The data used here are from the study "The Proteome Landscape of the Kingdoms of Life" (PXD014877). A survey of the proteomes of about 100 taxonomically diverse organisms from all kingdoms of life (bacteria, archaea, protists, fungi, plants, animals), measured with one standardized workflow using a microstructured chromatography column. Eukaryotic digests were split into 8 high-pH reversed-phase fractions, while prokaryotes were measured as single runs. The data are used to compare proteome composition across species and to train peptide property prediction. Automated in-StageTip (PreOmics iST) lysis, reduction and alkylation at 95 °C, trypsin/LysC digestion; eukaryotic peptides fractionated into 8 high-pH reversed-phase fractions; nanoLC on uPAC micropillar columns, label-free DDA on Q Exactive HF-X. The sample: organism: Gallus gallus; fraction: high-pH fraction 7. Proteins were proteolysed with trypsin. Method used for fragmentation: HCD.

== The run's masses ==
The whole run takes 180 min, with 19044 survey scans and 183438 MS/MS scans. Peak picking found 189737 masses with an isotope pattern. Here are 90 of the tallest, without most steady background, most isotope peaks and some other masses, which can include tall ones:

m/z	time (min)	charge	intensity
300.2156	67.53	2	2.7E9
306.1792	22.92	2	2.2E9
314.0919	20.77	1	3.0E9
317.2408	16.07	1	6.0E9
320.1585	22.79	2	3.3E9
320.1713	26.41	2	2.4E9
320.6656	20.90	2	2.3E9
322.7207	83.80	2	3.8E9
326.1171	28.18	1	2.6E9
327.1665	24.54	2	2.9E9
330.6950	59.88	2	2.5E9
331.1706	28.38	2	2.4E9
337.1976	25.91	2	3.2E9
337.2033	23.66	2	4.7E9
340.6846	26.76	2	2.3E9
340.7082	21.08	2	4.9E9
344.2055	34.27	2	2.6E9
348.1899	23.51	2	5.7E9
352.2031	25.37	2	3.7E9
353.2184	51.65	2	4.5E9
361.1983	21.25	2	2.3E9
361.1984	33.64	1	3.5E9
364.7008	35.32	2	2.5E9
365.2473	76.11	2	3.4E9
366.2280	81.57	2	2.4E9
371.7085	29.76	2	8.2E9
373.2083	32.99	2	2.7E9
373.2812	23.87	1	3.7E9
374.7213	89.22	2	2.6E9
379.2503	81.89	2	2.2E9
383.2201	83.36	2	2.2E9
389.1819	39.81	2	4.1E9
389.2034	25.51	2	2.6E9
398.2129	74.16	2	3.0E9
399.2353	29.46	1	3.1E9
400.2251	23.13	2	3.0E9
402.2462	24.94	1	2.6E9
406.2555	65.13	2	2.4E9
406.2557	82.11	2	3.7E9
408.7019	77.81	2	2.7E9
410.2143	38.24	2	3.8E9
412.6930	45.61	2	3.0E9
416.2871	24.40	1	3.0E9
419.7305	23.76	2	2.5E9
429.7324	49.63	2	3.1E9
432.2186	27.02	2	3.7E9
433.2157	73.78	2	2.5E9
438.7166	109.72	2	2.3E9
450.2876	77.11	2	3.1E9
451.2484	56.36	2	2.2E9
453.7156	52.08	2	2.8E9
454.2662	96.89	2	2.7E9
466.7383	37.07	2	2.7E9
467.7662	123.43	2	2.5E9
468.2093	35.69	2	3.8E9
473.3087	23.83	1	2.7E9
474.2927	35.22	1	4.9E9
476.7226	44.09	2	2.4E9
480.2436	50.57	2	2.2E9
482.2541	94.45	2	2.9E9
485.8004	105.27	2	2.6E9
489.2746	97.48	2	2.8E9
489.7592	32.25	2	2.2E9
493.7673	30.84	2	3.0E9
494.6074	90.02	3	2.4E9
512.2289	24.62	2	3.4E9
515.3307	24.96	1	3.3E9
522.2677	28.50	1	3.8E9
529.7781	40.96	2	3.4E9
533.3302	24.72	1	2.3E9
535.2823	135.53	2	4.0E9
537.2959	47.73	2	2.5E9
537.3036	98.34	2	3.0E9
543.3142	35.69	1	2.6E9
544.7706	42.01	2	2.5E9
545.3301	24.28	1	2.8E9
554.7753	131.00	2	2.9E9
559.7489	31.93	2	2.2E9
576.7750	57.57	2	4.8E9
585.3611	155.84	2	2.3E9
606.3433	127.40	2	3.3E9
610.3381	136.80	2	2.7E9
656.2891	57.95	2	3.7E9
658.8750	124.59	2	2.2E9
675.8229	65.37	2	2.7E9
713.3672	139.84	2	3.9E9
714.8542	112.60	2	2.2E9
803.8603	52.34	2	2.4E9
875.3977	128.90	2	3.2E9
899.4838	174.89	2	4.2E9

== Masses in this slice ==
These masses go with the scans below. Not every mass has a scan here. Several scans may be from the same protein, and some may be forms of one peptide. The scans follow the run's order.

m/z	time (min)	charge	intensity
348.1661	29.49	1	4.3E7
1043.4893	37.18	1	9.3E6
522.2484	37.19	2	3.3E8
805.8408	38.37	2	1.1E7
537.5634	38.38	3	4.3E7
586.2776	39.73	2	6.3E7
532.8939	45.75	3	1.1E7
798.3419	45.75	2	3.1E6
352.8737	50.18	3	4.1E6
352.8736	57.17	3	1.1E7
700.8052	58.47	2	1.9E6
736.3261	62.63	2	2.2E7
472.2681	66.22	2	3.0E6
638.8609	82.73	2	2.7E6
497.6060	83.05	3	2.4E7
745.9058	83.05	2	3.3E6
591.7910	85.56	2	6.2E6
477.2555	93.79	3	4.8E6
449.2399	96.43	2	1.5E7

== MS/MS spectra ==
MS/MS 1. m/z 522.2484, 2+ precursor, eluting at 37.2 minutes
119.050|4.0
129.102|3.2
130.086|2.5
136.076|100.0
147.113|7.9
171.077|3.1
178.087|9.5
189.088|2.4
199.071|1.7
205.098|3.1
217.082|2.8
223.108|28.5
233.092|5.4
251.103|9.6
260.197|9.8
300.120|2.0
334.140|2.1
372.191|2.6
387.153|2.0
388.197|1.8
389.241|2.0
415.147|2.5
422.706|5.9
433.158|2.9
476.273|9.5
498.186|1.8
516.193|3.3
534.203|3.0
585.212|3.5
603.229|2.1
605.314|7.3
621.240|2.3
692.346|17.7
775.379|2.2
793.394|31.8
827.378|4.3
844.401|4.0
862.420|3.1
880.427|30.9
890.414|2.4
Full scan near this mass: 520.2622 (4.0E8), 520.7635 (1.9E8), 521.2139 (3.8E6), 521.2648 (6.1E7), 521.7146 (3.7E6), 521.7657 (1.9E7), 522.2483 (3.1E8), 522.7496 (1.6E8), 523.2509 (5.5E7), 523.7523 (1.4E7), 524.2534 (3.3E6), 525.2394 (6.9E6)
Potential peptides:
  YSTSESEIK | 0.99
Fragment matches:
147.113  y1
260.197  y2
389.241  y3
476.273  y4
605.314  y5
692.346  y6
793.394  y7
880.427  y8
251.103  b2
129.102  y1-H2O
130.086  y1-NH3
775.379  y7-H2O
388.197  y7-H2O++
862.420  y8-H2O
233.092  b2-H2O
334.140  b3-H2O
223.108  a2
171.077  internal ST-H2O
189.088  internal ST
199.071  internal SE-H2O
217.082  internal SE
433.158  internal SESE
136.076  imm Y

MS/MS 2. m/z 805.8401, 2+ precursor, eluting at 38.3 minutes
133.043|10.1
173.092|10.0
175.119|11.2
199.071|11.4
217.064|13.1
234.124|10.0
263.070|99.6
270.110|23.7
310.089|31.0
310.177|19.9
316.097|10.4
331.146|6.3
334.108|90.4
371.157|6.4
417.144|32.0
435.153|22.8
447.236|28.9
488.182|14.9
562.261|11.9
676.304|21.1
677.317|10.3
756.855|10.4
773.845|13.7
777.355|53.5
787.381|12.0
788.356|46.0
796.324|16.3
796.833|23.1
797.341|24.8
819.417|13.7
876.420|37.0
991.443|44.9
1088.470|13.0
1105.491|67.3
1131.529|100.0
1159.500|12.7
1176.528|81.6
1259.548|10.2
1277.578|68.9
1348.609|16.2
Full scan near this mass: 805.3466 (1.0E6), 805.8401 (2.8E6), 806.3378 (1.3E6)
Potential peptides:
  M(+15.99)DATANDVTNDHYK | 0.99
Fragment matches:
310.177  y2
447.236  y3
562.261  y4
676.304  y5
777.355  y6
876.420  y7
991.443  y8
1105.491  y9
1176.528  y10
1277.578  y11
1348.609  y12
263.070  b2
334.108  b3
435.153  b4
1088.470  y9-NH3
1159.500  y10-NH3
1259.548  y11-H2O
199.071  b2-CH4SO
270.110  b3-CH4SO
316.097  b3-H2O
371.157  b4-CH4SO
417.144  b4-H2O
488.182  b5-H2O
773.845  p-CH4SO++
796.833  p-H2O++
173.092  internal AT
797.341  p-H2O++ isotope

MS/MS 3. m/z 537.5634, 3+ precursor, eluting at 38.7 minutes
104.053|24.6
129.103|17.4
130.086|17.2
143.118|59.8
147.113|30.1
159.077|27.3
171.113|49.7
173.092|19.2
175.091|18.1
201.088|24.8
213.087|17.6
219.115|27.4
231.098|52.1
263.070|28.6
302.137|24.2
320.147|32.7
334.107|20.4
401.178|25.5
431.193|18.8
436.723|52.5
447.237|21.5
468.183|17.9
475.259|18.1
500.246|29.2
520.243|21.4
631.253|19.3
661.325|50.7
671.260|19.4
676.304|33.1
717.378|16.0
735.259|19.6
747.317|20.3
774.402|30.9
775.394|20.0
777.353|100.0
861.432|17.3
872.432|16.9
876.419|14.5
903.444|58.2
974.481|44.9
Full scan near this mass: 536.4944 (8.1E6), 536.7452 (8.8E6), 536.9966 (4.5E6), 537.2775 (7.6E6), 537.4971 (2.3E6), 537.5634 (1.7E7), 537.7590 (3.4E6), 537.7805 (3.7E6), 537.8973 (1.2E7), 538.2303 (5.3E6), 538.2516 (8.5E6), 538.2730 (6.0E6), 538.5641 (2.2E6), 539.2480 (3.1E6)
Same neutral mass as scan 2, in a different charge state and at about the same time. Shared peaks include scan 2's b2, b3, y3, y5, y6 and y7.
Potential peptides:
  M(+15.99)DATANDVTNDHYK | 0.99
Fragment matches:
147.113  y1
447.237  y3
676.304  y5
777.353  y6
876.419  y7
263.070  b2
334.107  b3
735.259  b7
129.103  y1-H2O
130.086  y1-NH3
671.260  b7-CH4SO
468.183  internal TNDH
104.053  imm M

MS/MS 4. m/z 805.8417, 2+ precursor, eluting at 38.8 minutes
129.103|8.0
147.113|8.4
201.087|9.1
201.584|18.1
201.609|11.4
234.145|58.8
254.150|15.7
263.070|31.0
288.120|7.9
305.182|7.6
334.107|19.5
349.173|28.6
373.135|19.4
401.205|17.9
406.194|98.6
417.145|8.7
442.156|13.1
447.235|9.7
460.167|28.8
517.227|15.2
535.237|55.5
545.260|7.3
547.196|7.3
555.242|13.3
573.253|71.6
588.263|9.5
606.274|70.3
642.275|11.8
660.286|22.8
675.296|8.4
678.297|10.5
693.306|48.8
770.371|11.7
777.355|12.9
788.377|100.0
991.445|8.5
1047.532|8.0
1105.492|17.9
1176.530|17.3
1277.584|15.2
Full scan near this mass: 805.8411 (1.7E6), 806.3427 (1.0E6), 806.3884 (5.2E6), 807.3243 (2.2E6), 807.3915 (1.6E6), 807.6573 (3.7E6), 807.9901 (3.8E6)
Same neutral mass as scan 3, at another charge and at about the same time. The peaks in common include scan 3's b2, b3, y1, y3 and y6.
Potential peptides:
  M(+15.99)DATANDVTNDHYK | 0.99
Fragment matches:
147.113  y1
447.235  y3
777.355  y6
991.445  y8
1105.492  y9
1176.530  y10
1277.584  y11
263.070  b2
334.107  b3
129.103  y1-H2O
417.145  b4-H2O

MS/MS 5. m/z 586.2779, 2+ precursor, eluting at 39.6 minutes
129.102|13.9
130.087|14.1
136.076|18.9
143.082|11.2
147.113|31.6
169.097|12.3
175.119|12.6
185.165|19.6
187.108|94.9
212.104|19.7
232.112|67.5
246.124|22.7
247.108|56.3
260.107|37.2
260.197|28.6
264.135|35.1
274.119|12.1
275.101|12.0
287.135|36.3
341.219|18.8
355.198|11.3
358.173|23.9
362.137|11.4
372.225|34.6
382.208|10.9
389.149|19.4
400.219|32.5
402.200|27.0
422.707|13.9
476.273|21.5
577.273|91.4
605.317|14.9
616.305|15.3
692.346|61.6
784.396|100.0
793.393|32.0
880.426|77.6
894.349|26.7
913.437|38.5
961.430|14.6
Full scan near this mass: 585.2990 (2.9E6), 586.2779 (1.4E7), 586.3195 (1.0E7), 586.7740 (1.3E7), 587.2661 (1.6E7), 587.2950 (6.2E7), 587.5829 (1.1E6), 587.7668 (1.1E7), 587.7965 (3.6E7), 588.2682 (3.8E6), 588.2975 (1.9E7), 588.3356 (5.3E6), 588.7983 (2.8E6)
Against scan 1, the neutral mass is about 128.06 Da heavier. Recurring here: scan 1's y1, y2, y4, y5, y6, y7 and y8.
Potential peptides:
  QYSTSESEIK | 0.99
Fragment matches:
147.113  y1
260.197  y2
476.273  y4
605.317  y5
692.346  y6
793.393  y7
880.426  y8
129.102  y1-H2O
130.087  y1-NH3
274.119  b2-H2O
275.101  b2-NH3
362.137  b3-NH3
894.349  b8-H2O
264.135  a2
577.273  p-H2O++
136.076  imm Y
Probable co-eluting peptide: C(+57.02)VEPASAAPDR (2+), giving y1 175.119, b2 260.107, b3 389.149, y6 616.305, y8 784.396, y9 913.437

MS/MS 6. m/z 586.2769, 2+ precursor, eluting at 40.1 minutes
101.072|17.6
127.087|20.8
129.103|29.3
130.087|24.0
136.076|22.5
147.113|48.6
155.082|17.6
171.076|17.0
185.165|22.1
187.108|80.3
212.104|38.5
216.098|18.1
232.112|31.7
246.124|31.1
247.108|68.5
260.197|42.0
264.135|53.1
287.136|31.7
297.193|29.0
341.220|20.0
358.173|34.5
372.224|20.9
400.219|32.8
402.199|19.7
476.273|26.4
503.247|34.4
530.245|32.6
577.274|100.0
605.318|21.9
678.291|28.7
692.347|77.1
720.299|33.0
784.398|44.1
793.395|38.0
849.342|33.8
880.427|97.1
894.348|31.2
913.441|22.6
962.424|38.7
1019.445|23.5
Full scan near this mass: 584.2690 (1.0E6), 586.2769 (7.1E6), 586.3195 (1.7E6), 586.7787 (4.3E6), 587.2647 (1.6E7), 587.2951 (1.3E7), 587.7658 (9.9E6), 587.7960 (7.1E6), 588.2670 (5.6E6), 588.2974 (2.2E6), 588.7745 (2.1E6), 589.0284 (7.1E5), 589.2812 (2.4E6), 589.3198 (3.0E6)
Same precursor as scan 5. The peaks in common include scan 5's y1, y2, y4, y5, y6, y7 and y8.
Potential peptides:
  QYSTSESEIK | 0.99
Fragment matches:
147.113  y1
260.197  y2
476.273  y4
605.318  y5
692.347  y6
793.395  y7
880.427  y8
129.103  y1-H2O
130.087  y1-NH3
894.348  b8-H2O
101.072  a1
264.135  a2
577.274  p-H2O++
136.076  imm Y

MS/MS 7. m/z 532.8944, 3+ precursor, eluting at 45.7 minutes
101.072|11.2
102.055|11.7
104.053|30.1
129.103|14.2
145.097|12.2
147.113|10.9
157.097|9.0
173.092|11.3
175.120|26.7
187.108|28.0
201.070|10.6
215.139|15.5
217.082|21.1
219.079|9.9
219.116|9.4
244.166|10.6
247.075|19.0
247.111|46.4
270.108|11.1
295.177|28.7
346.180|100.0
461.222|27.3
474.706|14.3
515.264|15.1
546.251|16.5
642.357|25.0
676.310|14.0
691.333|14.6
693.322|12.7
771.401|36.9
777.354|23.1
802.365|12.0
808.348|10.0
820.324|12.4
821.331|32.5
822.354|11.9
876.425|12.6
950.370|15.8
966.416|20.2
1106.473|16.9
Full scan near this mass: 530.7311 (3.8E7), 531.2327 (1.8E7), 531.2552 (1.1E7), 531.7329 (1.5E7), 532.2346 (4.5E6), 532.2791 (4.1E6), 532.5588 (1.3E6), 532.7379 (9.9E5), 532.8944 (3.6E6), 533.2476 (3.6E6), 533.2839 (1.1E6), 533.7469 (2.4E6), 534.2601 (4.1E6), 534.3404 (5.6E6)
Potential peptides:
  MDATAN(+0.98)DVTNDHYK as its M+1 isotope | 0.80
  none of these | 0.20
Fragment matches:
147.113  y1
676.310  y5
777.354  y6
876.425  y7
1106.473  y9
247.075  b2
129.103  y1-H2O
219.079  a2
104.053  imm M

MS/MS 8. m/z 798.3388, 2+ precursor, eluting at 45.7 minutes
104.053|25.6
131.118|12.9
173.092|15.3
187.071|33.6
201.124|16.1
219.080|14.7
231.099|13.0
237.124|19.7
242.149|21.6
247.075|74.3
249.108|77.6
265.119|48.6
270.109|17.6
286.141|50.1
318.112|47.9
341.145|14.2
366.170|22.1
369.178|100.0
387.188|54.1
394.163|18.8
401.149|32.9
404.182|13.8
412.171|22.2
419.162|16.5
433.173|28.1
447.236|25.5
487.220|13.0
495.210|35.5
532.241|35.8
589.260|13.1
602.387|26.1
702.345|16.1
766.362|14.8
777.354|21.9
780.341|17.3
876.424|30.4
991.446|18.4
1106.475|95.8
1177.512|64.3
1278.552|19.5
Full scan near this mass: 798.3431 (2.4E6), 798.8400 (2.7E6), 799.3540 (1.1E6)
Against scan 2, the neutral mass is about 15.00 Da lighter. Shared peaks include that scan's y3, y6, y7 and y8.
Potential peptides:
  MDATAN(+0.98)DVTNDHYK | 0.99
Fragment matches:
447.236  y3
777.354  y6
876.424  y7
991.446  y8
1106.475  y9
1177.512  y10
589.260  y10++
1278.552  y11
247.075  b2
318.112  b3
419.162  b4
487.220  y8-H2O++
401.149  b4-H2O
219.080  a2
173.092  internal AT
187.071  internal DA
201.124  internal VT
104.053  imm M

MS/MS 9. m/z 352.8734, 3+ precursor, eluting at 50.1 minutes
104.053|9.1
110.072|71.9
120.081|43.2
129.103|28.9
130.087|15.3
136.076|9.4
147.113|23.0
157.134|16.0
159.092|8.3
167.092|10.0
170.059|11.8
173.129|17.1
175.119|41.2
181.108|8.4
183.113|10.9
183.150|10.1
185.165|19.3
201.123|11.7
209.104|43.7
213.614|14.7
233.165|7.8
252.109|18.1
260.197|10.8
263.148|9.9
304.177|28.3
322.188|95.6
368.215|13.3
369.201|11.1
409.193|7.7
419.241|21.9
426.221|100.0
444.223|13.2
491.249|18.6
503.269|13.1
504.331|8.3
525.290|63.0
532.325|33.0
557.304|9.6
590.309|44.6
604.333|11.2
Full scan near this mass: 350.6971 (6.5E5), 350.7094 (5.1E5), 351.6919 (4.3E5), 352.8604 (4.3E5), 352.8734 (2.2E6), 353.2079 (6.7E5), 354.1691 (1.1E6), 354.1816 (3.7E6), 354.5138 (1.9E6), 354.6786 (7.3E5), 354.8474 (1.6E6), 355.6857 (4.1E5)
Potential peptides:
  HALPLVGH(+57.02)R | 0.90
Fragment matches:
175.119  y1
369.201  y2
426.221  y3
213.614  y3++
525.290  y4
263.148  y4++
368.215  y6++
209.104  b2
322.188  b3
419.241  b4
532.325  b5
409.193  y3-NH3
304.177  b3-H2O
181.108  a2
504.331  a5
252.109  internal GH(+57.02)
110.072  imm H

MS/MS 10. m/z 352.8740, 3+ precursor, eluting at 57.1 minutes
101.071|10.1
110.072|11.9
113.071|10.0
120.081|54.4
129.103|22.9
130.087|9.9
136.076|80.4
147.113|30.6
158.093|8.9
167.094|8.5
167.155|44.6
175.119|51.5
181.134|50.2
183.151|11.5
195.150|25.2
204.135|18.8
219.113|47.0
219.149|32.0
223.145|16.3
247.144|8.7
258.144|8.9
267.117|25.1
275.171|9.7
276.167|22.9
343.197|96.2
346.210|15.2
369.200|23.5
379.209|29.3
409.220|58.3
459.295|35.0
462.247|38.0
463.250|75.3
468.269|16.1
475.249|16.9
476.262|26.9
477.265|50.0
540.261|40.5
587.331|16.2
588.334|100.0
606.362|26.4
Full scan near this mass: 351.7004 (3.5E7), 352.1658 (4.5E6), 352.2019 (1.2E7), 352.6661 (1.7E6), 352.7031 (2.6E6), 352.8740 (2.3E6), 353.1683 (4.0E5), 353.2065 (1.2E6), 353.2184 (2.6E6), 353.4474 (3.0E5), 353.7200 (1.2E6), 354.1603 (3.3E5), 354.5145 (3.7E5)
Potential peptides:
  H(+57.02)ALPLVGHR | 0.35
  none of these | 0.65
Fragment matches:
175.119  y1
369.200  y3
468.269  y4
379.209  b3
476.262  b4
158.093  y1-NH3
167.094  a1
110.072  imm H

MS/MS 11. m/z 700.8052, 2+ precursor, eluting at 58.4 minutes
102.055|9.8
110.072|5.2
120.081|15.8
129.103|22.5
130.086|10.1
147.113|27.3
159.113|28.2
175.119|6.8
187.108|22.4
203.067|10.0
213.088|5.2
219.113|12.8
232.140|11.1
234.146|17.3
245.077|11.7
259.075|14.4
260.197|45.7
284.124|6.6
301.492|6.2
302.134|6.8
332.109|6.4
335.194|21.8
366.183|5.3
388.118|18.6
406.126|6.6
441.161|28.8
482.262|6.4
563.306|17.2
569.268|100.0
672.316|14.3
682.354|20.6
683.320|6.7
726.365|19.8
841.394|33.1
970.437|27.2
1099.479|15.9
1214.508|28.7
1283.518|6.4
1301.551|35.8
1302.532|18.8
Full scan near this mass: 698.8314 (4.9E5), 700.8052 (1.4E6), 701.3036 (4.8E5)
Potential peptides:
  VSDEEDYSSEIK | 0.99
Fragment matches:
147.113  y1
260.197  y2
563.306  y5
726.365  y6
841.394  y7
970.437  y8
1099.479  y9
1214.508  y10
187.108  b2
302.134  b3
129.103  y1-H2O
130.086  y1-NH3
1283.518  y11-H2O
284.124  b3-H2O
159.113  a2
203.067  internal SD
245.077  internal DE
332.109  internal SDE
102.055  imm E

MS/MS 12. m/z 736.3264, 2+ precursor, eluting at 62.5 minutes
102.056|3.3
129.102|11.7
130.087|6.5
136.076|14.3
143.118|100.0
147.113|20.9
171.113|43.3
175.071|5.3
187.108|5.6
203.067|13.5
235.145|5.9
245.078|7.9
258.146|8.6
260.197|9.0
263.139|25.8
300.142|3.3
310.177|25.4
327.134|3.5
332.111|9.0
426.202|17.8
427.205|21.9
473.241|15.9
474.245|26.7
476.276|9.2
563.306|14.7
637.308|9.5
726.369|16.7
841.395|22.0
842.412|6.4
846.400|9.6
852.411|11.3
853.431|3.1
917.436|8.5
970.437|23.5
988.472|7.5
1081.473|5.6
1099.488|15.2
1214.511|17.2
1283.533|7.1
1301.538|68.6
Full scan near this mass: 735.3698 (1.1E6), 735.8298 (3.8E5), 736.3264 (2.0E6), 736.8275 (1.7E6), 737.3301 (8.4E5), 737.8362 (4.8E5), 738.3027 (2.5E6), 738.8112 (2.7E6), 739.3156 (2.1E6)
Relative to scan 11, the neutral mass is about 71.04 Da heavier. Recurring here: that scan's y1, y2, y5, y6, y7, y8, y9 and y10. Shifted by that mass: that scan's b2 to 258.146 (b3 here).
Potential peptides:
  AVSDEEDYSSEIK | 0.99
Fragment matches:
147.113  y1
260.197  y2
476.276  y4
563.306  y5
726.369  y6
841.395  y7
970.437  y8
1099.488  y9
1214.511  y10
1301.538  y11
171.113  b2
258.146  b3
129.102  y1-H2O
130.087  y1-NH3
1081.473  y9-H2O
1283.533  y11-H2O
143.118  a2
175.071  internal SS
187.108  internal VS
203.067  internal SD
245.078  internal DE
332.111  internal SDE
102.056  imm E
136.076  imm Y

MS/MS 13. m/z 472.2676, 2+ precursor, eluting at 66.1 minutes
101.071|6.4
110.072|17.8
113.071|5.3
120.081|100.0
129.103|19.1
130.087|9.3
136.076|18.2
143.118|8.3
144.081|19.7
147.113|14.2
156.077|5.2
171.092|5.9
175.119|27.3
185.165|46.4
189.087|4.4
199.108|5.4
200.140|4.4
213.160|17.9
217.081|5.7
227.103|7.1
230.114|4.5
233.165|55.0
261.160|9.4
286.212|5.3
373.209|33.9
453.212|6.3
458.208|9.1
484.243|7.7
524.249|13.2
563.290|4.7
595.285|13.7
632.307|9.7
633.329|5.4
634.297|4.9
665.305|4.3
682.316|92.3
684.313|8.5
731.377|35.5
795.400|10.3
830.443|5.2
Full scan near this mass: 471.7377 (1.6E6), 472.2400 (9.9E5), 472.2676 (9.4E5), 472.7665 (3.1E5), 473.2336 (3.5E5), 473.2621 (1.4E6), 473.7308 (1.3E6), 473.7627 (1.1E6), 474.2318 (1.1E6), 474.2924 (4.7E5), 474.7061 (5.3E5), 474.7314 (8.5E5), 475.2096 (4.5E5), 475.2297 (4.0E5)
Potential peptides:
  LVVMQPEK | 0.99
Fragment matches:
147.113  y1
373.209  y3
632.307  y5
731.377  y6
830.443  y7
213.160  b2
129.103  y1-H2O
130.087  y1-NH3
484.243  y4-NH3
185.165  a2
101.071  imm Q

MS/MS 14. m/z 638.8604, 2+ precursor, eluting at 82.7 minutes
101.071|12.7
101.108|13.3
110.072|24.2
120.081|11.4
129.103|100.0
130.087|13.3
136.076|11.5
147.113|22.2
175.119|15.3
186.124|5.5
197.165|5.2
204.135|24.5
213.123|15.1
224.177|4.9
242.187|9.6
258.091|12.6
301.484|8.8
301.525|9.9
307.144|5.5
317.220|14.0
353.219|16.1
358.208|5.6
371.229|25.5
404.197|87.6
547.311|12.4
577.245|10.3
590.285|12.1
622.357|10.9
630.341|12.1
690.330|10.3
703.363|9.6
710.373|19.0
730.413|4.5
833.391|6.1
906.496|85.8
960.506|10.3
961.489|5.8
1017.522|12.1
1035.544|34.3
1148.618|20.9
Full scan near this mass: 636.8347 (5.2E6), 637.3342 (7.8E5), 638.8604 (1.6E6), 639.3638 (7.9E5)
Potential peptides:
  KLEPVYTELGK | 0.99
Fragment matches:
147.113  y1
204.135  y2
317.220  y3
547.311  y5
710.373  y6
906.496  y8
1035.544  y9
1148.618  y10
242.187  b2
371.229  b3
730.413  b6
960.506  b8
129.103  y1-H2O
130.087  y1-NH3
186.124  y2-H2O
1017.522  y9-H2O
224.177  b2-H2O
353.219  b3-H2O
101.108  a1
630.341  p-NH3++
590.285  internal PVYTE
703.363  internal PVYTEL
136.076  imm Y

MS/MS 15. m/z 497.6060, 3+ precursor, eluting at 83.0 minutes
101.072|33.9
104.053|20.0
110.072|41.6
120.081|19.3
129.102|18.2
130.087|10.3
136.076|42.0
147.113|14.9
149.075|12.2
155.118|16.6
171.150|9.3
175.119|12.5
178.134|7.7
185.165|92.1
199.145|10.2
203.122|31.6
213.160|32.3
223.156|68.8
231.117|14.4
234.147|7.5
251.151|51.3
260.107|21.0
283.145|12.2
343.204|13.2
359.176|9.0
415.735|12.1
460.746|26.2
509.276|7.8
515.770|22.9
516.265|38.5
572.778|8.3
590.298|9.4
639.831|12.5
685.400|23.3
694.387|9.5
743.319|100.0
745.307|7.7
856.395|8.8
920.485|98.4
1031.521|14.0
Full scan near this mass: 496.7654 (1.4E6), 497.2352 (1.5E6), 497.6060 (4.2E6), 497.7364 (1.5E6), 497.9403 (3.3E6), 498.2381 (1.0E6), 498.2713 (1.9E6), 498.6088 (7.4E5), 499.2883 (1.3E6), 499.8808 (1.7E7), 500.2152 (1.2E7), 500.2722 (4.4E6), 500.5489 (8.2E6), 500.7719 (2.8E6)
Against scan 13, the neutral mass is about 547.28 Da heavier. Shared peaks include scan 13's b2 and y1. Moved by the same mass: scan 13's y3 to 920.485 (y7 here).
Potential peptides:
  LVVMQPEK(+57.02)FQSK | 0.90
Fragment matches:
147.113  y1
234.147  y2
509.276  y4
694.387  y5
920.485  y7
460.746  y7++
590.298  y9++
639.831  y10++
213.160  b2
129.102  y1-H2O
130.087  y1-NH3
1031.521  y8-NH3
515.770  y8-H2O++
516.265  y8-NH3++
185.165  a2
171.150  internal VV-CO
199.145  internal VV
203.122  internal VM-CO
231.117  internal VM
260.107  internal MQ
359.176  internal VMQ
101.072  imm Q
104.053  imm M
120.081  imm F

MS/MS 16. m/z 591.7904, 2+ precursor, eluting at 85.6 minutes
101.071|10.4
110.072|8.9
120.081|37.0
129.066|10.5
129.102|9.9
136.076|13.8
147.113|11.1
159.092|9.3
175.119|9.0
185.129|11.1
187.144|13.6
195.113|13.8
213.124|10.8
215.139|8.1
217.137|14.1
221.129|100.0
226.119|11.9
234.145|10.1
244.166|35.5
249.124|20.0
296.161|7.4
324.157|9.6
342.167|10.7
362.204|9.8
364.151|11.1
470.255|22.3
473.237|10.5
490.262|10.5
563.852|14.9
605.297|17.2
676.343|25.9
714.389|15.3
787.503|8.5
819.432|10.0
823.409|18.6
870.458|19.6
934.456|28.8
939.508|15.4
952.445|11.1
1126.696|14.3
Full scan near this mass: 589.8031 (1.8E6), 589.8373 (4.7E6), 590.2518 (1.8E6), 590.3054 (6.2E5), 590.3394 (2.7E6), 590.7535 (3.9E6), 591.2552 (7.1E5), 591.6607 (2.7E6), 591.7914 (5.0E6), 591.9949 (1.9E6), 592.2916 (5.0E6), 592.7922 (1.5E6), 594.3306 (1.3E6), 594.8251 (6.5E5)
Potential peptides:
  TFDTIVM(+15.99)DPK | 0.99
Fragment matches:
147.113  y1
244.166  y2
605.297  y5
819.432  y7
934.456  y8
249.124  b2
364.151  b3
129.102  y1-H2O
342.167  y3-NH3
870.458  y8-CH4SO
221.129  a2
187.144  internal TI-CO
215.139  internal TI
120.081  imm F

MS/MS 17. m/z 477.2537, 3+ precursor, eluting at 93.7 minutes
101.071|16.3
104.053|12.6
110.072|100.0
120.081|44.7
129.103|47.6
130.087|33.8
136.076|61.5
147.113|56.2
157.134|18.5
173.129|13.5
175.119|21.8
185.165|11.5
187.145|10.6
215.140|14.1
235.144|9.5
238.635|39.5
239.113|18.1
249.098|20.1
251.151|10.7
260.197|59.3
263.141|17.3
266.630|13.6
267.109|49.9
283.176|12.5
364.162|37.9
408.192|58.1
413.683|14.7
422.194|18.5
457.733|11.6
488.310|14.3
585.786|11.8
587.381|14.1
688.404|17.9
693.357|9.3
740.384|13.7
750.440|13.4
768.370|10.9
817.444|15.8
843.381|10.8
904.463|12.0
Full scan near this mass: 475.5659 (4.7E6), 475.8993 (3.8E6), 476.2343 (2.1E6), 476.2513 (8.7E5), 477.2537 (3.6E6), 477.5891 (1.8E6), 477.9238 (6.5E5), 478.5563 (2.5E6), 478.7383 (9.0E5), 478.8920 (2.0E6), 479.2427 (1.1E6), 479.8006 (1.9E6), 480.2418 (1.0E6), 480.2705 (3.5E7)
Potential peptides:
  HEPK(+57.02)MYVLDLK | 0.70
  none of these | 0.30
Fragment matches:
147.113  y1
260.197  y2
488.310  y4
587.381  y5
750.440  y6
267.109  b2
364.162  b3
843.381  b6
422.194  b6++
585.786  b9++
129.103  y1-H2O
130.087  y1-NH3
249.098  b2-H2O
266.630  b4-NH3++
413.683  b6-NH3++
239.113  a2
235.144  internal YV-CO
263.141  internal YV
283.176  internal PK(+57.02)
104.053  imm M
110.072  imm H
136.076  imm Y

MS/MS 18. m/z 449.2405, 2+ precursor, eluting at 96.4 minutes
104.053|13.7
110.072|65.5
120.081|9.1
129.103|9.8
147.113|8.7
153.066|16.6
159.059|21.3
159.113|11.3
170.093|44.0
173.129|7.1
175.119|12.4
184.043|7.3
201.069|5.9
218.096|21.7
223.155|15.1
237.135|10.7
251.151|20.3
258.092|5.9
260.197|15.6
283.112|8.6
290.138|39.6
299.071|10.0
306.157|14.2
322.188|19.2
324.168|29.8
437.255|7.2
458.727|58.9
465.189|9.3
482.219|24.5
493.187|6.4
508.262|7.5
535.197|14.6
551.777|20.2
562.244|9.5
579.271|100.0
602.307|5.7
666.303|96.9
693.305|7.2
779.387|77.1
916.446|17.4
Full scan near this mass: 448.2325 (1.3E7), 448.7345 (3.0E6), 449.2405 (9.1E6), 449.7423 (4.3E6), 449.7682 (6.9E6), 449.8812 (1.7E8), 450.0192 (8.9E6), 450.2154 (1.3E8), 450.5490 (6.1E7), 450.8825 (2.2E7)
Potential peptides:
  M(+15.99)YVLDLK | 0.25
  none of these | 0.75
Fragment matches:
147.113  y1
260.197  y2
129.103  y1-H2O
283.112  a2
104.053  imm M

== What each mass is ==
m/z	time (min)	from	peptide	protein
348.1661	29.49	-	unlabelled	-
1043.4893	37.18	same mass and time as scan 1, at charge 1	YSTSESEIK	PDIA4
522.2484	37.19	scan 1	YSTSESEIK	PDIA4
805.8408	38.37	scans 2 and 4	M(+15.99)DATANDVTNDHYK	PDIA4
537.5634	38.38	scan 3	M(+15.99)DATANDVTNDHYK	PDIA4
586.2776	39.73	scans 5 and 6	QYSTSESEIK	PDIA4
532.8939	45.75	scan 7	MDATAN(+0.98)DVTNDHYK as its M+1 isotope (uncertain)	PDIA4, if the peptide is right
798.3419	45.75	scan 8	MDATAN(+0.98)DVTNDHYK	PDIA4
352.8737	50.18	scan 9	HALPLVGH(+57.02)R	PDIA4
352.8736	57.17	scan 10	H(+57.02)ALPLVGHR (only a guess)	PDIA4, if the peptide is right
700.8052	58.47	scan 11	VSDEEDYSSEIK	PDIA4
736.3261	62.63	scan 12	AVSDEEDYSSEIK	PDIA4
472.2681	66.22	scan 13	LVVMQPEK	PDIA4
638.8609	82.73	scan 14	KLEPVYTELGK	PDIA4
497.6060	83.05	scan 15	LVVMQPEK(+57.02)FQSK	PDIA4
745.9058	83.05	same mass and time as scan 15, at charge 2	LVVMQPEK(+57.02)FQSK	PDIA4
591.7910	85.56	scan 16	TFDTIVM(+15.99)DPK	PDIA4
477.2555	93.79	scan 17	HEPK(+57.02)MYVLDLK (uncertain)	PDIA4, if the peptide is right
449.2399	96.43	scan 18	M(+15.99)YVLDLK (only a guess)	PDIA4, if the peptide is right

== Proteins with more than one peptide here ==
- Scans 1, 2, 3, 4, 5, 6, 8, 9, 11, 12, 13, 14, 15 and 16: 10 peptides of Protein disulfide-isomerase A4 (PDIA4, A0A8V0XTG7). These scans cover residues 351-362, 374-383, 389-397, 448-460, 531-540, 557-567 and 580-593 of its 642 residues. Scans 7, 10, 17 and 18 may belong here too.